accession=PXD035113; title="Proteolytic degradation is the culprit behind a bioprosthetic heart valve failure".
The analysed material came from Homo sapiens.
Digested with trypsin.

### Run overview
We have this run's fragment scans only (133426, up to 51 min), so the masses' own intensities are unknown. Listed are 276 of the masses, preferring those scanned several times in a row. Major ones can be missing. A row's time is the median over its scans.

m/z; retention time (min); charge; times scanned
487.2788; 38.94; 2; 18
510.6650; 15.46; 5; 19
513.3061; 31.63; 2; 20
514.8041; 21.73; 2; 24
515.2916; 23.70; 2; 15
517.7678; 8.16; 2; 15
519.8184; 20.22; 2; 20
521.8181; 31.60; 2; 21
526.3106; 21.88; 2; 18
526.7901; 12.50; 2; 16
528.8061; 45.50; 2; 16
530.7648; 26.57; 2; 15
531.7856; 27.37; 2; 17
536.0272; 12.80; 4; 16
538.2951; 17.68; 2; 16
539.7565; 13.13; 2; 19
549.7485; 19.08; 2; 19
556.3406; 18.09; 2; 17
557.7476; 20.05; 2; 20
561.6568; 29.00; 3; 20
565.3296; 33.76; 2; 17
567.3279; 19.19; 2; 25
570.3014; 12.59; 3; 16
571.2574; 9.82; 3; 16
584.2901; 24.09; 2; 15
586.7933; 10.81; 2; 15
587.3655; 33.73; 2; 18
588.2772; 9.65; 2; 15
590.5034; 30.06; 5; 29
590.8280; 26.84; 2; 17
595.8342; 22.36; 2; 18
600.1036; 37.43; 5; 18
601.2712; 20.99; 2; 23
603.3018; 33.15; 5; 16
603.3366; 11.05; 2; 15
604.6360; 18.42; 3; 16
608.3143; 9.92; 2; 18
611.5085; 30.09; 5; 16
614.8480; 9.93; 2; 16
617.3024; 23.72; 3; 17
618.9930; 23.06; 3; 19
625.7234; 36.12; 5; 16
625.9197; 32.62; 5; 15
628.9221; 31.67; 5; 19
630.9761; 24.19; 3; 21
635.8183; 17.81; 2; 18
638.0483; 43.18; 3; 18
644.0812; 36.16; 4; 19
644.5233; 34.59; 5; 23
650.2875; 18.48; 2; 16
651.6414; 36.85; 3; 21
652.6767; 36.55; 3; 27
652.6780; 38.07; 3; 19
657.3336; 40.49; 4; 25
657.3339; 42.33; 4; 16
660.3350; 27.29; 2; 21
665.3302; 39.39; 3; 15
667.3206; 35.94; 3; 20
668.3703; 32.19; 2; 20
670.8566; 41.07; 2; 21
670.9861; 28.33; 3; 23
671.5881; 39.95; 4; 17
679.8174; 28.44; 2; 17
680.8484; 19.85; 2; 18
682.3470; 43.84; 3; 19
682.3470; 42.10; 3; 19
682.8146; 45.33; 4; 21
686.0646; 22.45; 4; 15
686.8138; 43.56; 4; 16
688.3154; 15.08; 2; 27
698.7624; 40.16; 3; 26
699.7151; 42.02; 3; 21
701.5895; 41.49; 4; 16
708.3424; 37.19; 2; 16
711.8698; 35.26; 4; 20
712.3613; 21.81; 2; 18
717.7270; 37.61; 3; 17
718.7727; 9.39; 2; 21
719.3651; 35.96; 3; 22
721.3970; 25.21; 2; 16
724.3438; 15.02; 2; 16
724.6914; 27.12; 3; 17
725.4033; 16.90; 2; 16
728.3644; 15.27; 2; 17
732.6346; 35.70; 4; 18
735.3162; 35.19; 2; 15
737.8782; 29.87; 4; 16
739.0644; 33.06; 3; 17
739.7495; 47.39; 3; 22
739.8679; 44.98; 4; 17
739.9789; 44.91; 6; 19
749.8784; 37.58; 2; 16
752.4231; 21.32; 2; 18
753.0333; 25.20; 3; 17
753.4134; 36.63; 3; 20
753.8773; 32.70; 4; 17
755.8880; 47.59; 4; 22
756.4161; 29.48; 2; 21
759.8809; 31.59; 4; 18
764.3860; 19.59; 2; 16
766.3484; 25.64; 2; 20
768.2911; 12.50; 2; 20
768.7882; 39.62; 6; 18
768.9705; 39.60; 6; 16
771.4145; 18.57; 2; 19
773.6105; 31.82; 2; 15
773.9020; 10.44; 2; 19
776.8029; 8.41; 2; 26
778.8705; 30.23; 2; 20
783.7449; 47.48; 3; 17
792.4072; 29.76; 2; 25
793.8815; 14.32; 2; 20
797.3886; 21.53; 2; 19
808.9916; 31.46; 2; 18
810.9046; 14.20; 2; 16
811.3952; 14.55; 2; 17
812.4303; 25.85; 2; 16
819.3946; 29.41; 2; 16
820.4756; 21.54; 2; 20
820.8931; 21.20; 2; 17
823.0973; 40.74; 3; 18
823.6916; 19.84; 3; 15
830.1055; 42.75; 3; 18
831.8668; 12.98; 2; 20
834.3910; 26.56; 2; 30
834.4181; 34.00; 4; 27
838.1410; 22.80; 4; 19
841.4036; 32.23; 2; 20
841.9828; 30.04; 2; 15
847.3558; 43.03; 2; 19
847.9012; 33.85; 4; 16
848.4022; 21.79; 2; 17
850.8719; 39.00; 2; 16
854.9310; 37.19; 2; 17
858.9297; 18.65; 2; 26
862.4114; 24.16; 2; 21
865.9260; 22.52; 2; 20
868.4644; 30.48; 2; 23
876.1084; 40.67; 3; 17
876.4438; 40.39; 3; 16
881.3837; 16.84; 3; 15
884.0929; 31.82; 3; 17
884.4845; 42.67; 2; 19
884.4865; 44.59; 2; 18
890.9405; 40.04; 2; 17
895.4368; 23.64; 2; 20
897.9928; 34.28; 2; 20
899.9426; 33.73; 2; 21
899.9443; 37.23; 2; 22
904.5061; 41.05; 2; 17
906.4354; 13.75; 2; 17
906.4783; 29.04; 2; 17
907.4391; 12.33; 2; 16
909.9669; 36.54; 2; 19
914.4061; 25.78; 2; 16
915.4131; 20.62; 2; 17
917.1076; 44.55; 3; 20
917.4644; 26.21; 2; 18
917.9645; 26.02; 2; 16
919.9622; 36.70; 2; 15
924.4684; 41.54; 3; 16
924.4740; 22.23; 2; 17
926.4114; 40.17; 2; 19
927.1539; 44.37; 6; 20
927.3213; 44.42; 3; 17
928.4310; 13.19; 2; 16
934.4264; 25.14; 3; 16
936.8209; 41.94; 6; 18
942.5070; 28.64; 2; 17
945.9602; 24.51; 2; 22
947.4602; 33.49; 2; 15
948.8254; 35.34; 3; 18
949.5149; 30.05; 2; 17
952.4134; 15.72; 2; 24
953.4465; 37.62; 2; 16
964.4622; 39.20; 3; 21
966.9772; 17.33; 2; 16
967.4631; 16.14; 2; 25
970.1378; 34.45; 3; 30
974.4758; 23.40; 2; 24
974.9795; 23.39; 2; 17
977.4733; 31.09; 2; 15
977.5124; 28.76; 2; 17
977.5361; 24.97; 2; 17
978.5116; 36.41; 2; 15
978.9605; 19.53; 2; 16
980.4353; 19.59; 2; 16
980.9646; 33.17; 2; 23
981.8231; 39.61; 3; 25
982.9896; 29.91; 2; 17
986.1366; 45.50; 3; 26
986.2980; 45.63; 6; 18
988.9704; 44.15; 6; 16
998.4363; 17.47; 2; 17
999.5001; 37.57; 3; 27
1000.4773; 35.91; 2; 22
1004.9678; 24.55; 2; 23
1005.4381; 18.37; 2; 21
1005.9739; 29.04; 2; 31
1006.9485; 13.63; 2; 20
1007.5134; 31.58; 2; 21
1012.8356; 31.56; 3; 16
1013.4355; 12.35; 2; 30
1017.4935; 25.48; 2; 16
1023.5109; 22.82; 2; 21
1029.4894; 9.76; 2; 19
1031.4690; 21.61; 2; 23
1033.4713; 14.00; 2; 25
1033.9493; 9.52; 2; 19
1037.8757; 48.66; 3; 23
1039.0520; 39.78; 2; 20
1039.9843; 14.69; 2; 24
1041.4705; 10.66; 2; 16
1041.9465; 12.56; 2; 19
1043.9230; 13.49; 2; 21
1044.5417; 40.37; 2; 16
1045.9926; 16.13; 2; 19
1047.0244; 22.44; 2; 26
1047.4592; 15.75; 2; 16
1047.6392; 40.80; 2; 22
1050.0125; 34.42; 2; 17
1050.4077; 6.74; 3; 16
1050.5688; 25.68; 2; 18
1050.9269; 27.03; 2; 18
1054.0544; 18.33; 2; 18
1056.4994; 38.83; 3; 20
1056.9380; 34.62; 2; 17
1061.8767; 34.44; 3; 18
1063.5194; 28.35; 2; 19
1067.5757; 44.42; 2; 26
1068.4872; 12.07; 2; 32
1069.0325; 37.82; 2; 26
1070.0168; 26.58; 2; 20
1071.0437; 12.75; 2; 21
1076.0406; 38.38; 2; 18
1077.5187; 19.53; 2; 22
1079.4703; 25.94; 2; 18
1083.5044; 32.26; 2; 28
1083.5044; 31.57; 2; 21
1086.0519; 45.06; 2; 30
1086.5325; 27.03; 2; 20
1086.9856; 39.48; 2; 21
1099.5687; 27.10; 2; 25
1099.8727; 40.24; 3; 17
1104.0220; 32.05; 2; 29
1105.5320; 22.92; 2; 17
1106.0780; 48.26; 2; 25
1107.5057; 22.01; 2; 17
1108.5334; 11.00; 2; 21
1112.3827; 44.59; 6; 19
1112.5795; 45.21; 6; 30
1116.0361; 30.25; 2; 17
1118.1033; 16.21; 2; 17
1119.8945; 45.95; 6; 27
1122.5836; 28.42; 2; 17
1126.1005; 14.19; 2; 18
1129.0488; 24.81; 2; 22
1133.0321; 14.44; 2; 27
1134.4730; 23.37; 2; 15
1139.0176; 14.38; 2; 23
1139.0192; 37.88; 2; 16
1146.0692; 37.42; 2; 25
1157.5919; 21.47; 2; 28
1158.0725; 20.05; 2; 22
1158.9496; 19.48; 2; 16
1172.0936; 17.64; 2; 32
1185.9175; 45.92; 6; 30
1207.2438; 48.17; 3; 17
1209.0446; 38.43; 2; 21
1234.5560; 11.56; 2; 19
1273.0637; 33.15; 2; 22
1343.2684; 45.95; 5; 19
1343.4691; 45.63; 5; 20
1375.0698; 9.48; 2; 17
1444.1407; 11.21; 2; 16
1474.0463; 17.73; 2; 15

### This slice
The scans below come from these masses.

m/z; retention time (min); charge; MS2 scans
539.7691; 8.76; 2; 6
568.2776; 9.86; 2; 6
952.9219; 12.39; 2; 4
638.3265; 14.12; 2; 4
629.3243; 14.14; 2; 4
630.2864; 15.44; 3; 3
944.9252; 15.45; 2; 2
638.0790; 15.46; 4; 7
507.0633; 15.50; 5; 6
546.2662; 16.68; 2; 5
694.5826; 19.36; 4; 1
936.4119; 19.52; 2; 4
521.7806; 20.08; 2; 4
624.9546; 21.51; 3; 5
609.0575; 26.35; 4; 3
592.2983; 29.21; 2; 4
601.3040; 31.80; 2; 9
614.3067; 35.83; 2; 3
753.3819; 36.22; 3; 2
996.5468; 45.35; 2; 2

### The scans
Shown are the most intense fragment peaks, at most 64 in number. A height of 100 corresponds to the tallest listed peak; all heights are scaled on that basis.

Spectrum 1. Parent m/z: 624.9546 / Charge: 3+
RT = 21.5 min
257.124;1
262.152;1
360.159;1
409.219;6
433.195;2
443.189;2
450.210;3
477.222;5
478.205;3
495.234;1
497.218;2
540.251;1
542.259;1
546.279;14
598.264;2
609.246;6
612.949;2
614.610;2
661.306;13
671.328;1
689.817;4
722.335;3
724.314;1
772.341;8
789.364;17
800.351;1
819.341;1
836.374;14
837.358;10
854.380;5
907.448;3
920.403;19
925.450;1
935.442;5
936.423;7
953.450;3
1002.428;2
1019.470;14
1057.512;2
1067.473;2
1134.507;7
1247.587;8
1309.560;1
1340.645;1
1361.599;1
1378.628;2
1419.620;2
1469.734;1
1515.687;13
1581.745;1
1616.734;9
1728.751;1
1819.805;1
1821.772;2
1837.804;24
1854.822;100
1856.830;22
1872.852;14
Sequence: QQTHMLDVMQDHFSR, confident
Interpreted peaks:
257.124;1 <b_2>
262.152;1 <y_2>
360.159;1 <int(MLD)>
409.219;6 <y_3>
433.195;2 <?>
443.189;2 <?>
450.210;3 <?>
477.222;5 <b_8²⁺>
478.205;3 <b_4-NH3>
495.234;1 <b_4>
497.218;2 <int(HMLD)>
540.251;1 <?>
542.259;1 <?>
546.279;14 <y_4>
598.264;2 <b_10-NH3²⁺>
609.246;6 <b_5-NH3>
612.949;2 <?>
614.610;2 <?>
661.306;13 <y_5>
671.328;1 <?>
689.817;4 <y_11²⁺>
722.335;3 <b_6-NH3>
724.314;1 <b_12-NH3²⁺>
772.341;8 <y_6-NH3>
789.364;17 <y_6>
800.351;1 <y_13-NH3²⁺>
819.341;1 <?>
836.374;14 <b_7-H2O>
837.358;10 <b_7-NH3>
854.380;5 <b_7>
907.448;3 <?>
920.403;19 <y_7>
925.450;1 <?>
935.442;5 <b_8-H2O>
936.423;7 <b_8-NH3>
953.450;3 <b_8>
1002.428;2 <?>
1019.470;14 <y_8>
1057.512;2 <?>
1067.473;2 <b_9-NH3>
1134.507;7 <y_9>
1247.587;8 <y_10>
1309.560;1 <b_11-H2O>
1340.645;1 <?>
1361.599;1 <y_11-NH3>
1378.628;2 <y_11>
1419.620;2 <?>
1469.734;1 <?>
1515.687;13 <y_12>
1581.745;1 <?>
1616.734;9 <y_13>
1728.751;1 <?>
1819.805;1 <?>
1821.772;2 <?>
1837.804;24 <?>
1854.822;100 <?>
1856.830;22 <?>
1872.852;14 <parent>

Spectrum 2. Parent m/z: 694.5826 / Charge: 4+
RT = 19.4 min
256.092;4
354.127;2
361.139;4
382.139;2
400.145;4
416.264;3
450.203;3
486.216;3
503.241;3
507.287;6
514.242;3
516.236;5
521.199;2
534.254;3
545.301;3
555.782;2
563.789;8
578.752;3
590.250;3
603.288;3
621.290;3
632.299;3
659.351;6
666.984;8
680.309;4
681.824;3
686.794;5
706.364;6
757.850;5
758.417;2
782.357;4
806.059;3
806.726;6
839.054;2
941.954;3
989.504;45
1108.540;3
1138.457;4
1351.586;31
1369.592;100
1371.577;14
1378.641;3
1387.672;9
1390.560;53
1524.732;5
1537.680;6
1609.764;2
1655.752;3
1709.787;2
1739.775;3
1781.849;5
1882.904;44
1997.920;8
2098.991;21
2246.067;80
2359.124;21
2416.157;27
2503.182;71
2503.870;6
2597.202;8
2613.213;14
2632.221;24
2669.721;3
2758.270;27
Sequence: GSESGIFTNTKESSSHHP[+15.9949]GIAEFPSR, doubtful
Interpreted peaks:
256.092;4 <b_3-H2O>
354.127;2 <?>
361.139;4 <b_4>
382.139;2 <?>
400.145;4 <b_5-H2O>
416.264;3 <?>
450.203;3 <?>
486.216;3 <?>
503.241;3 <?>
507.287;6 <?>
514.242;3 <?>
516.236;5 <?>
521.199;2 <?>
534.254;3 <?>
545.301;3 <?>
555.782;2 <?>
563.789;8 <y_10²⁺>
578.752;3 <?>
590.250;3 <?>
603.288;3 <?>
621.290;3 <?>
632.299;3 <?>
659.351;6 <?>
666.984;8 <?>
680.309;4 <?>
681.824;3 <?>
686.794;5 <?>
706.364;6 <y_6>
757.850;5 <?>
758.417;2 <?>
782.357;4 <?>
806.059;3 <?>
806.726;6 <?>
839.054;2 <?>
941.954;3 <y_17²⁺>
989.504;45 <y_9>
1108.540;3 <y_10-H2O>
1138.457;4 <?>
1351.586;31 <?>
1369.592;100 <?>
1371.577;14 <?>
1378.641;3 <?>
1387.672;9 <?>
1390.560;53 <?>
1524.732;5 <y_14>
1537.680;6 <?>
1609.764;2 <?>
1655.752;3 <?>
1709.787;2 <?>
1739.775;3 <?>
1781.849;5 <y_16>
1882.904;44 <y_17>
1997.920;8 <?>
2098.991;21 <?>
2246.067;80 <?>
2359.124;21 <?>
2416.157;27 <?>
2503.182;71 <?>
2503.870;6 <?>
2597.202;8 <?>
2613.213;14 <y_24-H2O>
2632.221;24 <?>
2669.721;3 <?>
2758.270;27 <?>

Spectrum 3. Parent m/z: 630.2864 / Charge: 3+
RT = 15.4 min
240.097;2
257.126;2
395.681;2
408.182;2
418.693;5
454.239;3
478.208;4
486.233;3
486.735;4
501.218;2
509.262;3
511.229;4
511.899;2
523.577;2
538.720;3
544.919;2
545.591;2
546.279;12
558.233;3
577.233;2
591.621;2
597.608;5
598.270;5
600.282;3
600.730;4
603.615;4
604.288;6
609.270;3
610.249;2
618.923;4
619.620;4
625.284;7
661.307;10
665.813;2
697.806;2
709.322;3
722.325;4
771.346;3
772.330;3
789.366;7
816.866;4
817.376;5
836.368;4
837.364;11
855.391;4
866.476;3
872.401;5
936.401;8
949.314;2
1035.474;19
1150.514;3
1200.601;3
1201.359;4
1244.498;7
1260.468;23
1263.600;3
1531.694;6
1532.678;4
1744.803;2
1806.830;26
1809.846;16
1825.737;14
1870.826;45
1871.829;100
Compared with scan 1, this peptide measures about 16.00 Da heavier. Shared peaks include that scan's b_2, y_4, y_5 and y_6. Shifted by that mass, divided by the ion's charge: that scan's y_7 to 936.401, y_8 to 1035.474, y_9 to 1150.514, y_10 to 1263.600, y_11²⁺ to 697.806.
Sequence: QQTHMLDVM[+15.9949]QDHFSR, confident
Interpreted peaks:
240.097;2 <b_2-NH3>
257.126;2 <b_2>
395.681;2 <?>
408.182;2 <?>
418.693;5 <b_7-H2O²⁺>
454.239;3 <?>
478.208;4 <b_4-NH3>
486.233;3 <?>
486.735;4 <?>
501.218;2 <?>
509.262;3 <?>
511.229;4 <y_12³⁺>
511.899;2 <?>
523.577;2 <?>
538.720;3 <?>
544.919;2 <y_13³⁺>
545.591;2 <?>
546.279;12 <y_4>
558.233;3 <?>
577.233;2 <?>
591.621;2 <?>
597.608;5 <?>
598.270;5 <?>
600.282;3 <?>
600.730;4 <?>
603.615;4 <?>
604.288;6 <?>
609.270;3 <?>
610.249;2 <?>
618.923;4 <?>
619.620;4 <?>
625.284;7 <?>
661.307;10 <y_5>
665.813;2 <y_11-CH4SO²⁺>
697.806;2 <y_11²⁺>
709.322;3 <?>
722.325;4 <b_6-NH3>
771.346;3 <y_6-H2O>
772.330;3 <y_6-NH3>
789.366;7 <y_6>
816.866;4 <y_13²⁺>
817.376;5 <?>
836.368;4 <b_7-H2O>
837.364;11 <b_7-NH3>
855.391;4 <?>
866.476;3 <?>
872.401;5 <y_7-CH4SO>
936.401;8 <y_7>
949.314;2 <?>
1035.474;19 <y_8>
1150.514;3 <y_9>
1200.601;3 <?>
1201.359;4 <?>
1244.498;7 <?>
1260.468;23 <?>
1263.600;3 <y_10>
1531.694;6 <y_12>
1532.678;4 <?>
1744.803;2 <?>
1806.830;26 <?>
1809.846;16 <?>
1825.737;14 <?>
1870.826;45 <?>
1871.829;100 <?>

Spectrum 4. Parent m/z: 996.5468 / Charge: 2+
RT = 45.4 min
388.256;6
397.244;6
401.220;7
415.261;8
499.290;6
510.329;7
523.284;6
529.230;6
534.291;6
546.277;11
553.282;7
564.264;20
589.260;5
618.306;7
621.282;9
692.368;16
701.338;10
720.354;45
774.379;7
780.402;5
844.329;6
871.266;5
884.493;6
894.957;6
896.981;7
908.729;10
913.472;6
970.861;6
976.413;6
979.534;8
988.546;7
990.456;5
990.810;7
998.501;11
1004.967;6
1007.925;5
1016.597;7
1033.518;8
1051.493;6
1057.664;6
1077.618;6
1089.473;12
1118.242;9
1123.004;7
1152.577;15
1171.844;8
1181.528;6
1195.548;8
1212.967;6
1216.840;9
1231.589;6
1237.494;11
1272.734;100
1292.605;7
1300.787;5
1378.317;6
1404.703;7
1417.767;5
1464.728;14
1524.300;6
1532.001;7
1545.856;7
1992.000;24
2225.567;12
Sequence: SALEYGVPVTLIGEAVFAR, tentative
Interpreted peaks:
388.256;6 <?>
397.244;6 <int(VPVT)>
401.220;7 <?>
415.261;8 <?>
499.290;6 <?>
510.329;7 <?>
523.284;6 <?>
529.230;6 <?>
534.291;6 <?>
546.277;11 <?>
553.282;7 <?>
564.264;20 <b_5>
589.260;5 <?>
618.306;7 <?>
621.282;9 <b_6>
692.368;16 <y_6>
701.338;10 <?>
720.354;45 <b_7>
774.379;7 <?>
780.402;5 <?>
844.329;6 <?>
871.266;5 <?>
884.493;6 <?>
894.957;6 <?>
896.981;7 <?>
908.729;10 <?>
913.472;6 <?>
970.861;6 <?>
976.413;6 <?>
979.534;8 <?>
988.546;7 <?>
990.456;5 <?>
990.810;7 <?>
998.501;11 <?>
1004.967;6 <?>
1007.925;5 <?>
1016.597;7 <?>
1033.518;8 <?>
1051.493;6 <?>
1057.664;6 <?>
1077.618;6 <?>
1089.473;12 <?>
1118.242;9 <?>
1123.004;7 <?>
1152.577;15 <?>
1171.844;8 <?>
1181.528;6 <?>
1195.548;8 <?>
1212.967;6 <?>
1216.840;9 <?>
1231.589;6 <?>
1237.494;11 <?>
1272.734;100 <y_12>
1292.605;7 <?>
1300.787;5 <?>
1378.317;6 <?>
1404.703;7 <?>
1417.767;5 <?>
1464.728;14 <?>
1524.300;6 <?>
1532.001;7 <?>
1545.856;7 <?>
1992.000;24 <?>
2225.567;12 <?>

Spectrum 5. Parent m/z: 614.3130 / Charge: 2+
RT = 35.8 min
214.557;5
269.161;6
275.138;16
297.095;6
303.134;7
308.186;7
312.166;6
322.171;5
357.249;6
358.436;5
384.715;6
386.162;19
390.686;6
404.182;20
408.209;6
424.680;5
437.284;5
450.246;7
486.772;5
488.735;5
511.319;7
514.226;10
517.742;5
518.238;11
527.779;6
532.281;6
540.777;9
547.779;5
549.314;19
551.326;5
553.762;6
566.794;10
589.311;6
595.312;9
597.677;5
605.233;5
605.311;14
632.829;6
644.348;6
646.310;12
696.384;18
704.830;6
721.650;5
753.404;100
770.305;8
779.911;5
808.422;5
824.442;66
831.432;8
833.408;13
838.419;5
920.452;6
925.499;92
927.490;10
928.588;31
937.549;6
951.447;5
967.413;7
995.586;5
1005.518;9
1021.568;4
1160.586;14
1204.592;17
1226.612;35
Sequence: [+26.0157]-EFTAGFVQFR, fairly confident
Interpreted peaks:
214.557;5 <?>
269.161;6 <?>
275.138;16 <a_2>
297.095;6 <?>
303.134;7 <b_2>
308.186;7 <?>
312.166;6 <?>
322.171;5 <?>
357.249;6 <?>
358.436;5 <?>
384.715;6 <?>
386.162;19 <?>
390.686;6 <?>
404.182;20 <b_3>
408.209;6 <?>
424.680;5 <?>
437.284;5 <?>
450.246;7 <y_3>
486.772;5 <?>
488.735;5 <?>
511.319;7 <?>
514.226;10 <b_5-H2O>
517.742;5 <?>
518.238;11 <?>
527.779;6 <y_9-H2O²⁺>
532.281;6 <?>
540.777;9 <?>
547.779;5 <?>
549.314;19 <y_4>
551.326;5 <?>
553.762;6 <?>
566.794;10 <?>
589.311;6 <?>
595.312;9 <?>
597.677;5 <?>
605.233;5 <?>
605.311;14 <parent-H2O²⁺>
632.829;6 <?>
644.348;6 <?>
646.310;12 <?>
696.384;18 <y_5>
704.830;6 <?>
721.650;5 <?>
753.404;100 <y_6>
770.305;8 <?>
779.911;5 <?>
808.422;5 <?>
824.442;66 <y_7>
831.432;8 <?>
833.408;13 <?>
838.419;5 <?>
920.452;6 <?>
925.499;92 <?>
927.490;10 <?>
928.588;31 <?>
937.549;6 <?>
951.447;5 <?>
967.413;7 <?>
995.586;5 <?>
1005.518;9 <?>
1021.568;4 <?>
1160.586;14 <?>
1204.592;17 <?>
1226.612;35 <?>

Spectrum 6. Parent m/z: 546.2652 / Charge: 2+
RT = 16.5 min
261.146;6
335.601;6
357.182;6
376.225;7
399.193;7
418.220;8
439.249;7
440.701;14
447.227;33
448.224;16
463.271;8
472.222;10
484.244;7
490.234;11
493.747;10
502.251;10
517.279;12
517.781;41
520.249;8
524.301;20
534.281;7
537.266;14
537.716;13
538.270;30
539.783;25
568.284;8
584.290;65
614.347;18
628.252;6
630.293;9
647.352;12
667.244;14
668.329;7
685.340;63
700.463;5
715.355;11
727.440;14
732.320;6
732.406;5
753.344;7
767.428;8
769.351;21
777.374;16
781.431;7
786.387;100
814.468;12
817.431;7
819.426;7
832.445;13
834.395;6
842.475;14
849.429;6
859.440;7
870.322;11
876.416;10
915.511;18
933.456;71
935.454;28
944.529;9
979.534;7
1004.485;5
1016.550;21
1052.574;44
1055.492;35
Sequence: SAFTTHSQGR, confident
Interpreted peaks:
261.146;6 <?>
335.601;6 <?>
357.182;6 <?>
376.225;7 <?>
399.193;7 <?>
418.220;8 <?>
439.249;7 <?>
440.701;14 <?>
447.227;33 <y_4>
448.224;16 <?>
463.271;8 <?>
472.222;10 <?>
484.244;7 <?>
490.234;11 <b_5-H2O>
493.747;10 <y_9-H2O²⁺>
502.251;10 <?>
517.279;12 <?>
517.781;41 <?>
520.249;8 <?>
524.301;20 <?>
534.281;7 <?>
537.266;14 <parent-H2O²⁺>
537.716;13 <?>
538.270;30 <?>
539.783;25 <?>
568.284;8 <?>
584.290;65 <y_5>
614.347;18 <?>
628.252;6 <?>
630.293;9 <?>
647.352;12 <?>
667.244;14 <?>
668.329;7 <?>
685.340;63 <y_6>
700.463;5 <?>
715.355;11 <?>
727.440;14 <?>
732.320;6 <b_7>
732.406;5 <?>
753.344;7 <?>
767.428;8 <?>
769.351;21 <y_7-NH3>
777.374;16 <?>
781.431;7 <?>
786.387;100 <y_7>
814.468;12 <?>
817.431;7 <?>
819.426;7 <?>
832.445;13 <?>
834.395;6 <?>
842.475;14 <?>
849.429;6 <?>
859.440;7 <?>
870.322;11 <?>
876.416;10 <?>
915.511;18 <?>
933.456;71 <y_8>
935.454;28 <?>
944.529;9 <?>
979.534;7 <?>
1004.485;5 <y_9>
1016.550;21 <?>
1052.574;44 <?>
1055.492;35 <?>

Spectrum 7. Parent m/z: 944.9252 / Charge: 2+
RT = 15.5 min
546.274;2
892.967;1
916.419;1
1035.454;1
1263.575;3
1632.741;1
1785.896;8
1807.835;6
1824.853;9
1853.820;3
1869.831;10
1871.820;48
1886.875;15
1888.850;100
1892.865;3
Same neutral mass as scan 3, at another charge and at about the same time. Shared peaks include scan 3's y_4, y_8 and y_10.
Sequence: QQTHMLDVM[+15.9949]QDHFSR, fairly confident
Interpreted peaks:
546.274;2 <y_4>
892.967;1 <?>
916.419;1 <?>
1035.454;1 <y_8>
1263.575;3 <y_10>
1632.741;1 <y_13>
1785.896;8 <?>
1807.835;6 <?>
1824.853;9 <?>
1853.820;3 <?>
1869.831;10 <?>
1871.820;48 <?>
1886.875;15 <?>
1888.850;100 <parent>
1892.865;3 <?>

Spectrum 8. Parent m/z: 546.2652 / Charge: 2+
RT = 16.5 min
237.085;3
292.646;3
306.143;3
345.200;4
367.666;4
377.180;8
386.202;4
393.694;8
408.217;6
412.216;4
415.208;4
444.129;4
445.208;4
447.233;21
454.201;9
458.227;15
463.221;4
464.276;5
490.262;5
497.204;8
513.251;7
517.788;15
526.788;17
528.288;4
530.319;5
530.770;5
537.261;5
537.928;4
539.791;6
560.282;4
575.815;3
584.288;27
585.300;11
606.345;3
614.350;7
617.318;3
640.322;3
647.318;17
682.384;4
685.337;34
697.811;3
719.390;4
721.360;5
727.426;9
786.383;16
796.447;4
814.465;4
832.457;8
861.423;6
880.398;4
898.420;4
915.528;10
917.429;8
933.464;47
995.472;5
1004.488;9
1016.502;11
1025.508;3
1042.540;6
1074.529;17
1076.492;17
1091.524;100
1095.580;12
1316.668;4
Same precursor as scan 6 and at about the same time. Shared peaks include scan 6's y_4, y_5, y_6, y_7, y_8 and y_9.
Sequence: SAFTTHSQGR, confident
Interpreted peaks:
237.085;3 <?>
292.646;3 <y_5²⁺>
306.143;3 <b_3>
345.200;4 <?>
367.666;4 <?>
377.180;8 <?>
386.202;4 <?>
393.694;8 <y_7²⁺>
408.217;6 <?>
412.216;4 <?>
415.208;4 <?>
444.129;4 <?>
445.208;4 <?>
447.233;21 <y_4>
454.201;9 <int(THSQ)>
458.227;15 <y_8-H2O²⁺>
463.221;4 <?>
464.276;5 <?>
490.262;5 <?>
497.204;8 <?>
513.251;7 <?>
517.788;15 <?>
526.788;17 <?>
528.288;4 <?>
530.319;5 <?>
530.770;5 <?>
537.261;5 <parent-H2O²⁺>
537.928;4 <?>
539.791;6 <?>
560.282;4 <?>
575.815;3 <?>
584.288;27 <y_5>
585.300;11 <?>
606.345;3 <?>
614.350;7 <?>
617.318;3 <?>
640.322;3 <?>
647.318;17 <?>
682.384;4 <?>
685.337;34 <y_6>
697.811;3 <?>
719.390;4 <?>
721.360;5 <?>
727.426;9 <?>
786.383;16 <y_7>
796.447;4 <?>
814.465;4 <?>
832.457;8 <?>
861.423;6 <?>
880.398;4 <?>
898.420;4 <?>
915.528;10 <?>
917.429;8 <?>
933.464;47 <y_8>
995.472;5 <?>
1004.488;9 <y_9>
1016.502;11 <?>
1025.508;3 <?>
1042.540;6 <?>
1074.529;17 <?>
1076.492;17 <?>
1091.524;100 <parent>
1095.580;12 <?>
1316.668;4 <?>

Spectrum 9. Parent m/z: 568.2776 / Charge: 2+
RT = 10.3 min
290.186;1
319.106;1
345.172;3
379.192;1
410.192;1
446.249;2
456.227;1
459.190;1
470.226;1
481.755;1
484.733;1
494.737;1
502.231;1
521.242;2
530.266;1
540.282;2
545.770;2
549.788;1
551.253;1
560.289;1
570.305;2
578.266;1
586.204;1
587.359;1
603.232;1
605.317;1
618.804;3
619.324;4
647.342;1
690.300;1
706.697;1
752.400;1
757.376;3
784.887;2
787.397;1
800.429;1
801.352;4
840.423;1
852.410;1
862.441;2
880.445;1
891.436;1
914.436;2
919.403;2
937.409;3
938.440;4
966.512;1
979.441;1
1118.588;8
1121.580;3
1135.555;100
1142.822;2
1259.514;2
Sequence: no confident match

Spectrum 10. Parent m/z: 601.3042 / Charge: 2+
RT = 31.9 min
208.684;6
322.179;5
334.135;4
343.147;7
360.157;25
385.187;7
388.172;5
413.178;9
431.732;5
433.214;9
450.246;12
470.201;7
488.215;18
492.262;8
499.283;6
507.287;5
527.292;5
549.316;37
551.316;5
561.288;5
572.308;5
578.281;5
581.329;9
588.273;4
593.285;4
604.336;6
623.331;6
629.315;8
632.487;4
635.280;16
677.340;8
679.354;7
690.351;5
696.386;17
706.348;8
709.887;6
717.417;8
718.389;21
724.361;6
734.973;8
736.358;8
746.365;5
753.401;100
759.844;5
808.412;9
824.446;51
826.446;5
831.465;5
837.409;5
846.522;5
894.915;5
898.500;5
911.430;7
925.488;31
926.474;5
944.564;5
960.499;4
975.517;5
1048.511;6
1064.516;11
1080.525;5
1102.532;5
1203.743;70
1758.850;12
Compared with scan 5, the neutral mass is about 26.02 Da lighter. The peaks in common include scan 5's y_3, y_4, y_5, y_6 and y_7.
Sequence: EFTAGFVQFR, confident
Interpreted peaks:
208.684;6 <?>
322.179;5 <?>
334.135;4 <?>
343.147;7 <?>
360.157;25 <b_3-H2O>
385.187;7 <?>
388.172;5 <?>
413.178;9 <?>
431.732;5 <?>
433.214;9 <y_3-NH3>
450.246;12 <y_3>
470.201;7 <?>
488.215;18 <b_5-H2O>
492.262;8 <?>
499.283;6 <?>
507.287;5 <?>
527.292;5 <?>
549.316;37 <y_4>
551.316;5 <?>
561.288;5 <?>
572.308;5 <?>
578.281;5 <?>
581.329;9 <?>
588.273;4 <?>
593.285;4 <?>
604.336;6 <?>
623.331;6 <?>
629.315;8 <?>
632.487;4 <?>
635.280;16 <b_6-H2O>
677.340;8 <?>
679.354;7 <y_5-NH3>
690.351;5 <?>
696.386;17 <y_5>
706.348;8 <?>
709.887;6 <?>
717.417;8 <?>
718.389;21 <?>
724.361;6 <?>
734.973;8 <?>
736.358;8 <?>
746.365;5 <?>
753.401;100 <y_6>
759.844;5 <?>
808.412;9 <?>
824.446;51 <y_7>
826.446;5 <?>
831.465;5 <?>
837.409;5 <?>
846.522;5 <?>
894.915;5 <?>
898.500;5 <?>
911.430;7 <?>
925.488;31 <y_8>
926.474;5 <?>
944.564;5 <?>
960.499;4 <?>
975.517;5 <?>
1048.511;6 <?>
1064.516;11 <?>
1080.525;5 <?>
1102.532;5 <?>
1203.743;70 <?>
1758.850;12 <?>

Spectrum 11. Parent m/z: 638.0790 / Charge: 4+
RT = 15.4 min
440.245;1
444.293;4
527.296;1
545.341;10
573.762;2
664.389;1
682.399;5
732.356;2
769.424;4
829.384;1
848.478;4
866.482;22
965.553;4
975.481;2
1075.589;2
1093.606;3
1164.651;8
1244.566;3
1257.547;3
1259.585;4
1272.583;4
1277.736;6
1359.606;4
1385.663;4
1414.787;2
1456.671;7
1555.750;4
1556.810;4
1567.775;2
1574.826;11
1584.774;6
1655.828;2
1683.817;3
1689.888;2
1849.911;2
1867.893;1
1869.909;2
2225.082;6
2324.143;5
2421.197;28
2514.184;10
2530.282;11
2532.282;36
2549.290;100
Sequence: KPVDEYKDC[+57.0215]HLAQVPSHTVVAR, confident
Interpreted peaks:
440.245;1 <b_4>
444.293;4 <y_4>
527.296;1 <?>
545.341;10 <y_5>
573.762;2 <?>
664.389;1 <y_6-H2O>
682.399;5 <y_6>
732.356;2 <b_6>
769.424;4 <y_7>
829.384;1 <?>
848.478;4 <y_8-H2O>
866.482;22 <y_8>
965.553;4 <y_9>
975.481;2 <b_8>
1075.589;2 <y_10-H2O>
1093.606;3 <y_10>
1164.651;8 <y_11>
1244.566;3 <a_10>
1257.547;3 <?>
1259.585;4 <?>
1272.583;4 <b_10>
1277.736;6 <y_12>
1359.606;4 <?>
1385.663;4 <b_11>
1414.787;2 <y_13>
1456.671;7 <b_12>
1555.750;4 <?>
1556.810;4 <y_14-H2O>
1567.775;2 <?>
1574.826;11 <y_14>
1584.774;6 <?>
1655.828;2 <a_14>
1683.817;3 <b_14>
1689.888;2 <?>
1849.911;2 <b_16-H2O>
1867.893;1 <b_16>
1869.909;2 <?>
2225.082;6 <y_19>
2324.143;5 <y_20>
2421.197;28 <y_21>
2514.184;10 <?>
2530.282;11 <?>
2532.282;36 <?>
2549.290;100 <parent>

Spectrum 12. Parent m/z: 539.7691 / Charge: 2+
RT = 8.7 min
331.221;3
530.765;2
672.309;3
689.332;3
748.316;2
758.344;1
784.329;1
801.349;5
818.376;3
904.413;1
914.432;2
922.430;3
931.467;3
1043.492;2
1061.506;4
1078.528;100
Sequence: FLENEDRR, confident
Interpreted peaks:
331.221;3 <y_2>
530.765;2 <parent-H2O²⁺>
672.309;3 <y_5-NH3>
689.332;3 <y_5>
748.316;2 <b_6>
758.344;1 <?>
784.329;1 <?>
801.349;5 <y_6-NH3>
818.376;3 <y_6>
904.413;1 <b_7>
914.432;2 <y_7-NH3>
922.430;3 <?>
931.467;3 <y_7>
1043.492;2 <?>
1061.506;4 <?>
1078.528;100 <parent>

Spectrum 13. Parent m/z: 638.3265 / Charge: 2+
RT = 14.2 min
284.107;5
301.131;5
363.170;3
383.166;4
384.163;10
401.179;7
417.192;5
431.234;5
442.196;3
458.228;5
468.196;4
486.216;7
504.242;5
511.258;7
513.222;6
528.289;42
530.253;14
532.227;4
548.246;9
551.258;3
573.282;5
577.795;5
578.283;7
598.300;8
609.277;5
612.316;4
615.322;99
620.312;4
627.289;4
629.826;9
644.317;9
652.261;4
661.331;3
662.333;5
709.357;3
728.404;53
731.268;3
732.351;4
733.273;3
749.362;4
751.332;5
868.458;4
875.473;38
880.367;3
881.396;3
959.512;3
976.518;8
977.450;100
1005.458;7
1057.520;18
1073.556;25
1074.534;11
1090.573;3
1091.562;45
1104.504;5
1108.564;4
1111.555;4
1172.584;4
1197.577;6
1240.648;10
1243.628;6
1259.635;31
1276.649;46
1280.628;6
Sequence: NANTFISPQQR, confident
Interpreted peaks:
284.107;5 <?>
301.131;5 <?>
363.170;3 <?>
383.166;4 <b_4-H2O>
384.163;10 <?>
401.179;7 <b_4>
417.192;5 <?>
431.234;5 <y_3>
442.196;3 <?>
458.228;5 <?>
468.196;4 <?>
486.216;7 <?>
504.242;5 <?>
511.258;7 <y_4-NH3>
513.222;6 <?>
528.289;42 <y_4>
530.253;14 <?>
532.227;4 <?>
548.246;9 <b_5>
551.258;3 <?>
573.282;5 <?>
577.795;5 <?>
578.283;7 <?>
598.300;8 <y_5-NH3>
609.277;5 <?>
612.316;4 <?>
615.322;99 <y_5>
620.312;4 <?>
627.289;4 <?>
629.826;9 <?>
644.317;9 <?>
652.261;4 <?>
661.331;3 <b_6>
662.333;5 <?>
709.357;3 <?>
728.404;53 <y_6>
731.268;3 <?>
732.351;4 <?>
733.273;3 <?>
749.362;4 <?>
751.332;5 <?>
868.458;4 <?>
875.473;38 <y_7>
880.367;3 <?>
881.396;3 <?>
959.512;3 <?>
976.518;8 <y_8>
977.450;100 <?>
1005.458;7 <?>
1057.520;18 <?>
1073.556;25 <?>
1074.534;11 <?>
1090.573;3 <y_9>
1091.562;45 <?>
1104.504;5 <?>
1108.564;4 <?>
1111.555;4 <?>
1172.584;4 <?>
1197.577;6 <?>
1240.648;10 <?>
1243.628;6 <?>
1259.635;31 <?>
1276.649;46 <?>
1280.628;6 <?>

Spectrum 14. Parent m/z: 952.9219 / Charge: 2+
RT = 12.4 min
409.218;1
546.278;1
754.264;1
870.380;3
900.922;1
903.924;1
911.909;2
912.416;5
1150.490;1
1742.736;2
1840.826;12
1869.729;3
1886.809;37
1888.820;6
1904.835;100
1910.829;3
Sequence: QQTHM[+15.9949]LDVM[+15.9949]QDHFSR, fairly confident
Interpreted peaks:
409.218;1 <y_3>
546.278;1 <y_4>
754.264;1 <?>
870.380;3 <b_7>
900.922;1 <?>
903.924;1 <?>
911.909;2 <?>
912.416;5 <?>
1150.490;1 <y_9>
1742.736;2 <?>
1840.826;12 <?>
1869.729;3 <?>
1886.809;37 <?>
1888.820;6 <?>
1904.835;100 <parent>
1910.829;3 <?>

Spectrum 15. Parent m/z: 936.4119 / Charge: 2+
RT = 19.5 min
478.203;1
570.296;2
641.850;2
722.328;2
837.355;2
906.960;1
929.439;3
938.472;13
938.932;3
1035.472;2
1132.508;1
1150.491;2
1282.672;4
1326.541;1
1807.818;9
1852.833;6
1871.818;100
Sequence: [-17.0265]-QQTHMLDVM[+15.9949]QDHFSR, fairly confident
Interpreted peaks:
478.203;1 <b_4>
570.296;2 <?>
641.850;2 <?>
722.328;2 <b_6>
837.355;2 <b_7>
906.960;1 <?>
929.439;3 <?>
938.472;13 <?>
938.932;3 <?>
1035.472;2 <y_8>
1132.508;1 <?>
1150.491;2 <y_9>
1282.672;4 <?>
1326.541;1 <b_11>
1807.818;9 <?>
1852.833;6 <?>
1871.818;100 <parent>

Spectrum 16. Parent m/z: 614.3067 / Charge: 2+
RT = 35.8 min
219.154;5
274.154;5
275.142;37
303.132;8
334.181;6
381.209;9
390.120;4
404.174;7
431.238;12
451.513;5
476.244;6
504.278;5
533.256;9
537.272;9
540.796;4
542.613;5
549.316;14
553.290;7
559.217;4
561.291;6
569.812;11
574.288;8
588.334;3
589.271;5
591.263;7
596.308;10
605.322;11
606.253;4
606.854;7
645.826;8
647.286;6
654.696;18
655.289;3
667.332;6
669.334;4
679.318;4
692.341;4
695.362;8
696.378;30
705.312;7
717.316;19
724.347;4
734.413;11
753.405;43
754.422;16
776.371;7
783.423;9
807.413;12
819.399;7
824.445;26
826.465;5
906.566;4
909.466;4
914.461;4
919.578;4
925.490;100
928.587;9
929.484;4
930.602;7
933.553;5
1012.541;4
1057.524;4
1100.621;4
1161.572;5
Same precursor as scan 5 and at about the same time. The peaks in common include scan 5's b_2, b_3, y_4, y_5, y_6 and y_7.
Sequence: [+26.0157]-EFTAGFVQFR, fairly confident
Interpreted peaks:
219.154;5 <?>
274.154;5 <?>
275.142;37 <a_2>
303.132;8 <b_2>
334.181;6 <?>
381.209;9 <?>
390.120;4 <?>
404.174;7 <b_3>
431.238;12 <?>
451.513;5 <?>
476.244;6 <?>
504.278;5 <?>
533.256;9 <?>
537.272;9 <?>
540.796;4 <?>
542.613;5 <?>
549.316;14 <y_4>
553.290;7 <?>
559.217;4 <?>
561.291;6 <?>
569.812;11 <?>
574.288;8 <?>
588.334;3 <?>
589.271;5 <?>
591.263;7 <?>
596.308;10 <?>
605.322;11 <?>
606.253;4 <?>
606.854;7 <?>
645.826;8 <?>
647.286;6 <?>
654.696;18 <?>
655.289;3 <?>
667.332;6 <?>
669.334;4 <?>
679.318;4 <b_6>
692.341;4 <?>
695.362;8 <?>
696.378;30 <y_5>
705.312;7 <?>
717.316;19 <?>
724.347;4 <?>
734.413;11 <?>
753.405;43 <y_6>
754.422;16 <?>
776.371;7 <?>
783.423;9 <?>
807.413;12 <y_7-NH3>
819.399;7 <?>
824.445;26 <y_7>
826.465;5 <?>
906.566;4 <?>
909.466;4 <?>
914.461;4 <?>
919.578;4 <?>
925.490;100 <y_8>
928.587;9 <?>
929.484;4 <?>
930.602;7 <?>
933.553;5 <?>
1012.541;4 <?>
1057.524;4 <?>
1100.621;4 <?>
1161.572;5 <?>

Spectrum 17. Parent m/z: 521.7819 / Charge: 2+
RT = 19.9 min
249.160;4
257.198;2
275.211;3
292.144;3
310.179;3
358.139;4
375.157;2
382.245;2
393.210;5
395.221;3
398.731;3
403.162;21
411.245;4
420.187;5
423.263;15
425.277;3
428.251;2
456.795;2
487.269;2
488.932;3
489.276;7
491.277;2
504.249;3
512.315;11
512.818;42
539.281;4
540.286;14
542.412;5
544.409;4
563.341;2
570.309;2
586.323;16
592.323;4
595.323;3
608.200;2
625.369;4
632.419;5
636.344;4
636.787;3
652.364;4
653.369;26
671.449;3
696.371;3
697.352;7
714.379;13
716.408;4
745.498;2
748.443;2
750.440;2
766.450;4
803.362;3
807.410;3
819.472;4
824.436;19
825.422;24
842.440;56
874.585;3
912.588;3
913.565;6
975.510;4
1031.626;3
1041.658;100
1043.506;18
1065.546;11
Sequence: SIQQYIYK, confident
Interpreted peaks:
249.160;4 <?>
257.198;2 <?>
275.211;3 <?>
292.144;3 <?>
310.179;3 <y_2>
358.139;4 <?>
375.157;2 <?>
382.245;2 <?>
393.210;5 <?>
395.221;3 <?>
398.731;3 <?>
403.162;21 <?>
411.245;4 <?>
420.187;5 <int(QQY)>
423.263;15 <y_3>
425.277;3 <?>
428.251;2 <?>
456.795;2 <?>
487.269;2 <?>
488.932;3 <?>
489.276;7 <?>
491.277;2 <?>
504.249;3 <?>
512.315;11 <?>
512.818;42 <?>
539.281;4 <?>
540.286;14 <?>
542.412;5 <?>
544.409;4 <?>
563.341;2 <?>
570.309;2 <?>
586.323;16 <y_4>
592.323;4 <?>
595.323;3 <?>
608.200;2 <?>
625.369;4 <?>
632.419;5 <?>
636.344;4 <?>
636.787;3 <?>
652.364;4 <?>
653.369;26 <?>
671.449;3 <?>
696.371;3 <?>
697.352;7 <y_5-NH3>
714.379;13 <y_5>
716.408;4 <?>
745.498;2 <?>
748.443;2 <?>
750.440;2 <?>
766.450;4 <?>
803.362;3 <?>
807.410;3 <?>
819.472;4 <?>
824.436;19 <?>
825.422;24 <y_6-NH3>
842.440;56 <y_6>
874.585;3 <?>
912.588;3 <?>
913.565;6 <?>
975.510;4 <?>
1031.626;3 <?>
1041.658;100 <?>
1043.506;18 <?>
1065.546;11 <?>

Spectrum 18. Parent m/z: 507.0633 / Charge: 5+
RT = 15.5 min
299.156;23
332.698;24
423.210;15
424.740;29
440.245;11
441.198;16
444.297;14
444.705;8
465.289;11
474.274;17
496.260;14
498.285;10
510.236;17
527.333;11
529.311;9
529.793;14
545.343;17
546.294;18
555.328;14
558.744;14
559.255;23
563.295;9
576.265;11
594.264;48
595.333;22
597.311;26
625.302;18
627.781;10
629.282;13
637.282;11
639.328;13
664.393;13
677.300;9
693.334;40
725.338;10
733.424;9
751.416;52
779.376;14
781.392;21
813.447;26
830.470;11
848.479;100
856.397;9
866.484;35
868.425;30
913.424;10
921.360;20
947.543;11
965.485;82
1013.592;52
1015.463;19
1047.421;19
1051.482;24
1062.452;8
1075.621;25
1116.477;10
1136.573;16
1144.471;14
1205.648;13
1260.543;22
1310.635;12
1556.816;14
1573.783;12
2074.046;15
Sequence: no peptide assigned

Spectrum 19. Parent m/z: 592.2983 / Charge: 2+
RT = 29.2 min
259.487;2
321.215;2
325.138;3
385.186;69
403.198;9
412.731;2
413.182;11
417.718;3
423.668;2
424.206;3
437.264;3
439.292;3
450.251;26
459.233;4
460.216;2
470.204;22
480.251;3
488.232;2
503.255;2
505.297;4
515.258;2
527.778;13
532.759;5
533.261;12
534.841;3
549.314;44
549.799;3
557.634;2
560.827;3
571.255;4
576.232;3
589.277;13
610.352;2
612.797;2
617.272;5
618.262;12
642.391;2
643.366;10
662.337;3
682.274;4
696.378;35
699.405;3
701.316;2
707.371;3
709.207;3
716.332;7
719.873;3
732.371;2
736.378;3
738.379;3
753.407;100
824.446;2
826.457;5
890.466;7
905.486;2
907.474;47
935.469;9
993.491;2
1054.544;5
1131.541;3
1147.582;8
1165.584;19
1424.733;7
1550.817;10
Compared with scan 10, this peptide measures about 18.01 Da lighter. The peaks in common include that scan's y_3, y_4, y_5, y_6 and y_7. Moved by the same mass: scan 10's y_8 to 907.474.
Sequence: EFT[-18.0106]AGFVQFR, fairly confident
Interpreted peaks:
259.487;2 <?>
321.215;2 <?>
325.138;3 <?>
385.186;69 <?>
403.198;9 <?>
412.731;2 <y_7²⁺>
413.182;11 <b_4-H2O>
417.718;3 <?>
423.668;2 <?>
424.206;3 <?>
437.264;3 <?>
439.292;3 <?>
450.251;26 <y_3>
459.233;4 <?>
460.216;2 <?>
470.204;22 <b_5-H2O>
480.251;3 <?>
488.232;2 <?>
503.255;2 <?>
505.297;4 <?>
515.258;2 <?>
527.778;13 <y_9²⁺>
532.759;5 <?>
533.261;12 <?>
534.841;3 <?>
549.314;44 <y_4>
549.799;3 <?>
557.634;2 <?>
560.827;3 <?>
571.255;4 <?>
576.232;3 <?>
589.277;13 <?>
610.352;2 <?>
612.797;2 <?>
617.272;5 <b_6-H2O>
618.262;12 <?>
642.391;2 <?>
643.366;10 <?>
662.337;3 <?>
682.274;4 <?>
696.378;35 <y_5>
699.405;3 <?>
701.316;2 <?>
707.371;3 <?>
709.207;3 <?>
716.332;7 <b_7-H2O>
719.873;3 <?>
732.371;2 <?>
736.378;3 <y_6-NH3>
738.379;3 <?>
753.407;100 <y_6>
824.446;2 <y_7>
826.457;5 <?>
890.466;7 <y_8-NH3>
905.486;2 <?>
907.474;47 <y_8>
935.469;9 <?>
993.491;2 <?>
1054.544;5 <y_9>
1131.541;3 <?>
1147.582;8 <?>
1165.584;19 <?>
1424.733;7 <?>
1550.817;10 <?>

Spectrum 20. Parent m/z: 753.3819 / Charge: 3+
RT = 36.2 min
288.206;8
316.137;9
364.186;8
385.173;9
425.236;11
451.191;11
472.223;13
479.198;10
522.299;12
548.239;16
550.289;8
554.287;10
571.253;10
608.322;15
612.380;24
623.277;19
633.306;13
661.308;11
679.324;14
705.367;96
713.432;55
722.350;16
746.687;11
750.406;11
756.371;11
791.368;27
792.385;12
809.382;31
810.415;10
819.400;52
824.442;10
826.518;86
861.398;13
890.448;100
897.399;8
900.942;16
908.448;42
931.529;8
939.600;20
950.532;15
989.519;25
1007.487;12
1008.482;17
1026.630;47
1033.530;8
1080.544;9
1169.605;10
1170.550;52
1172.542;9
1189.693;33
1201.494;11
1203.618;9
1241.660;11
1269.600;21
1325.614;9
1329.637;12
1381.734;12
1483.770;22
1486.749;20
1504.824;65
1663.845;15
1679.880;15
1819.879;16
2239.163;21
Sequence: HGVDVDVSVFDVVANPGQTFR, confident
Interpreted peaks:
288.206;8 <?>
316.137;9 <?>
364.186;8 <?>
385.173;9 <?>
425.236;11 <?>
451.191;11 <?>
472.223;13 <?>
479.198;10 <?>
522.299;12 <?>
548.239;16 <?>
550.289;8 <?>
554.287;10 <?>
571.253;10 <?>
608.322;15 <y_5>
612.380;24 <?>
623.277;19 <b_6>
633.306;13 <?>
661.308;11 <?>
679.324;14 <?>
705.367;96 <y_6>
713.432;55 <?>
722.350;16 <b_7>
746.687;11 <?>
750.406;11 <?>
756.371;11 <?>
791.368;27 <b_8-H2O>
792.385;12 <?>
809.382;31 <b_8>
810.415;10 <?>
819.400;52 <y_7>
824.442;10 <?>
826.518;86 <?>
861.398;13 <?>
890.448;100 <y_8>
897.399;8 <?>
900.942;16 <?>
908.448;42 <b_9>
931.529;8 <?>
939.600;20 <?>
950.532;15 <?>
989.519;25 <y_9>
1007.487;12 <?>
1008.482;17 <?>
1026.630;47 <?>
1033.530;8 <?>
1080.544;9 <?>
1169.605;10 <?>
1170.550;52 <b_11>
1172.542;9 <?>
1189.693;33 <?>
1201.494;11 <?>
1203.618;9 <y_11>
1241.660;11 <?>
1269.600;21 <b_12>
1325.614;9 <?>
1329.637;12 <?>
1381.734;12 <?>
1483.770;22 <?>
1486.749;20 <?>
1504.824;65 <?>
1663.845;15 <?>
1679.880;15 <?>
1819.879;16 <?>
2239.163;21 <?>

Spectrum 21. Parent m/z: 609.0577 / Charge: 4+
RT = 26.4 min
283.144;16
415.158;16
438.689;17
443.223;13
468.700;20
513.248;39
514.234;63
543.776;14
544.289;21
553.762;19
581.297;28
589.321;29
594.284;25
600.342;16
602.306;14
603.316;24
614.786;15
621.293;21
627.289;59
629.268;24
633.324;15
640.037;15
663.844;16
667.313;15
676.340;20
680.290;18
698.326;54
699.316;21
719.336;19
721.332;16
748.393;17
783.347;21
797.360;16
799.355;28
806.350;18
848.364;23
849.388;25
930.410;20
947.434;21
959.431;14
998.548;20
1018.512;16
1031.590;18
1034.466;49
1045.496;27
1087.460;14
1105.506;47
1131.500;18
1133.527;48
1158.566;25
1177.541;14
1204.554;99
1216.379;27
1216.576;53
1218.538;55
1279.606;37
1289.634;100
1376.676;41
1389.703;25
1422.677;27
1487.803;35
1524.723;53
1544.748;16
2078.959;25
Sequence: ALGISPFHEHAEVVFTANDS[-18.0106]GPR, doubtful; or ALGISPFHEHAEVVFTAND[-18.0106]SGPR, doubtful
The site of the modification is ambiguous.
Interpreted peaks for the leading candidate:
283.144;16 <?>
415.158;16 <?>
438.689;17 <?>
443.223;13 <?>
468.700;20 <?>
513.248;39 <y_5>
514.234;63 <?>
543.776;14 <?>
544.289;21 <?>
553.762;19 <?>
581.297;28 <?>
589.321;29 <?>
594.284;25 <?>
600.342;16 <?>
602.306;14 <?>
603.316;24 <?>
614.786;15 <?>
621.293;21 <?>
627.289;59 <y_6>
629.268;24 <?>
633.324;15 <?>
640.037;15 <?>
663.844;16 <?>
667.313;15 <?>
676.340;20 <?>
680.290;18 <?>
698.326;54 <y_7>
699.316;21 <?>
719.336;19 <?>
721.332;16 <?>
748.393;17 <?>
783.347;21 <?>
797.360;16 <y_15-NH3²⁺>
799.355;28 <y_8>
806.350;18 <?>
848.364;23 <?>
849.388;25 <?>
930.410;20 <?>
947.434;21 <?>
959.431;14 <?>
998.548;20 <?>
1018.512;16 <b_19²⁺>
1031.590;18 <?>
1034.466;49 <?>
1045.496;27 <y_10>
1087.460;14 <?>
1105.506;47 <?>
1131.500;18 <?>
1133.527;48 <?>
1158.566;25 <?>
1177.541;14 <?>
1204.554;99 <?>
1216.379;27 <?>
1216.576;53 <?>
1218.538;55 <?>
1279.606;37 <?>
1289.634;100 <b_12>
1376.676;41 <?>
1389.703;25 <?>
1422.677;27 <?>
1487.803;35 <?>
1524.723;53 <?>
1544.748;16 <?>
2078.959;25 <y_19>

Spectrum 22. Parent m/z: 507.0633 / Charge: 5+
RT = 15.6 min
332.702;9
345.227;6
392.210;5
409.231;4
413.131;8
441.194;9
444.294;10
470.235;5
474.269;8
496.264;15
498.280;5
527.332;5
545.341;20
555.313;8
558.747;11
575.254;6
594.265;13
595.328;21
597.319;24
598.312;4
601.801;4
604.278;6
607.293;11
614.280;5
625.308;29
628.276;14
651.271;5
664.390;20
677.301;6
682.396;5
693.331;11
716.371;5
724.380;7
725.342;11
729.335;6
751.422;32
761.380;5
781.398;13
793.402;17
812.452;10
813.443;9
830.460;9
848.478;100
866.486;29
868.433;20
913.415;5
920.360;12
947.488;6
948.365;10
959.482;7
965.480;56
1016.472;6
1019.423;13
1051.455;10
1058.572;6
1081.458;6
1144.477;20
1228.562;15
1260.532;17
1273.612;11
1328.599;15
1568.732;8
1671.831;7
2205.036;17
Sequence: no reliable match

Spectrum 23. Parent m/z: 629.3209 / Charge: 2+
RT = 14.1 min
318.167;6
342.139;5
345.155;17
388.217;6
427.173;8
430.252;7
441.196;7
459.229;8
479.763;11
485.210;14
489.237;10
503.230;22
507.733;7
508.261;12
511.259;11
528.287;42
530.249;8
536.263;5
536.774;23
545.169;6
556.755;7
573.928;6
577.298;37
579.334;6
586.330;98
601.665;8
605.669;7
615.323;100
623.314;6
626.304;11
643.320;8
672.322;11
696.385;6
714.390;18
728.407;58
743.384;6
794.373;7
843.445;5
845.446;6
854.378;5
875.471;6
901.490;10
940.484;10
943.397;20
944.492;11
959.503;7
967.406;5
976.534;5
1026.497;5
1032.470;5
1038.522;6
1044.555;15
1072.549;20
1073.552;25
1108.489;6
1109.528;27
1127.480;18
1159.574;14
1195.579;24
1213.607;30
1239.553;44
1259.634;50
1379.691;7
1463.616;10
Compared with scan 13, this peptide measures about 18.01 Da lighter. The peaks in common include scan 13's y_4, y_5, y_6 and y_7. Shifted by that mass: that scan's b_6 to 643.320, y_9 to 1072.549.
Sequence: NANT[-18.0106]FISPQQR, leaning
Interpreted peaks:
318.167;6 <?>
342.139;5 <?>
345.155;17 <int(NT[-18.0106]F)>
388.217;6 <?>
427.173;8 <?>
430.252;7 <?>
441.196;7 <?>
459.229;8 <?>
479.763;11 <y_8²⁺>
485.210;14 <?>
489.237;10 <?>
503.230;22 <?>
507.733;7 <?>
508.261;12 <?>
511.259;11 <y_4-NH3>
528.287;42 <y_4>
530.249;8 <?>
536.263;5 <?>
536.774;23 <y_9²⁺>
545.169;6 <?>
556.755;7 <?>
573.928;6 <?>
577.298;37 <?>
579.334;6 <?>
586.330;98 <?>
601.665;8 <?>
605.669;7 <?>
615.323;100 <y_5>
623.314;6 <?>
626.304;11 <b_6-NH3>
643.320;8 <b_6>
672.322;11 <?>
696.385;6 <?>
714.390;18 <?>
728.407;58 <y_6>
743.384;6 <?>
794.373;7 <?>
843.445;5 <?>
845.446;6 <?>
854.378;5 <?>
875.471;6 <y_7>
901.490;10 <?>
940.484;10 <y_8-H2O>
943.397;20 <?>
944.492;11 <?>
959.503;7 <?>
967.406;5 <?>
976.534;5 <?>
1026.497;5 <?>
1032.470;5 <?>
1038.522;6 <?>
1044.555;15 <?>
1072.549;20 <y_9>
1073.552;25 <y_9 13C>
1108.489;6 <?>
1109.528;27 <?>
1127.480;18 <?>
1159.574;14 <?>
1195.579;24 <?>
1213.607;30 <?>
1239.553;44 <?>
1259.634;50 <?>
1379.691;7 <?>
1463.616;10 <?>

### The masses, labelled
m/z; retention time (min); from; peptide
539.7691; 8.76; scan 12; FLENEDRR
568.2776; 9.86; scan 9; no label
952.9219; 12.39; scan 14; QQTHM[+15.9949]LDVM[+15.9949]QDHFSR
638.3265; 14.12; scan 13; NANTFISPQQR
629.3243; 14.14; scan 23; NANT[-18.0106]FISPQQR (uncertain)
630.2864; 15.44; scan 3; QQTHMLDVM[+15.9949]QDHFSR
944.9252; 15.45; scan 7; QQTHMLDVM[+15.9949]QDHFSR
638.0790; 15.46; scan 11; KPVDEYKDC[+57.0215]HLAQVPSHTVVAR
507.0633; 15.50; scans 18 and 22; no label
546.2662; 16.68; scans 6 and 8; SAFTTHSQGR
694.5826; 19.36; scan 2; GSESGIFTNTKESSSHHP[+15.9949]GIAEFPSR (only a guess)
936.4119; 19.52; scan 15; [-17.0265]-QQTHMLDVM[+15.9949]QDHFSR
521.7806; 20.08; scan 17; SIQQYIYK
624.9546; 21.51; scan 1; QQTHMLDVMQDHFSR
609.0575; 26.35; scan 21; ALGISPFHEHAEVVFTANDS[-18.0106]GPR (only a guess)
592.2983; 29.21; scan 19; EFT[-18.0106]AGFVQFR
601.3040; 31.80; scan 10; EFTAGFVQFR
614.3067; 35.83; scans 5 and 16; [+26.0157]-EFTAGFVQFR
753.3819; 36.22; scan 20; HGVDVDVSVFDVVANPGQTFR
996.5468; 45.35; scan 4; SALEYGVPVTLIGEAVFAR (uncertain)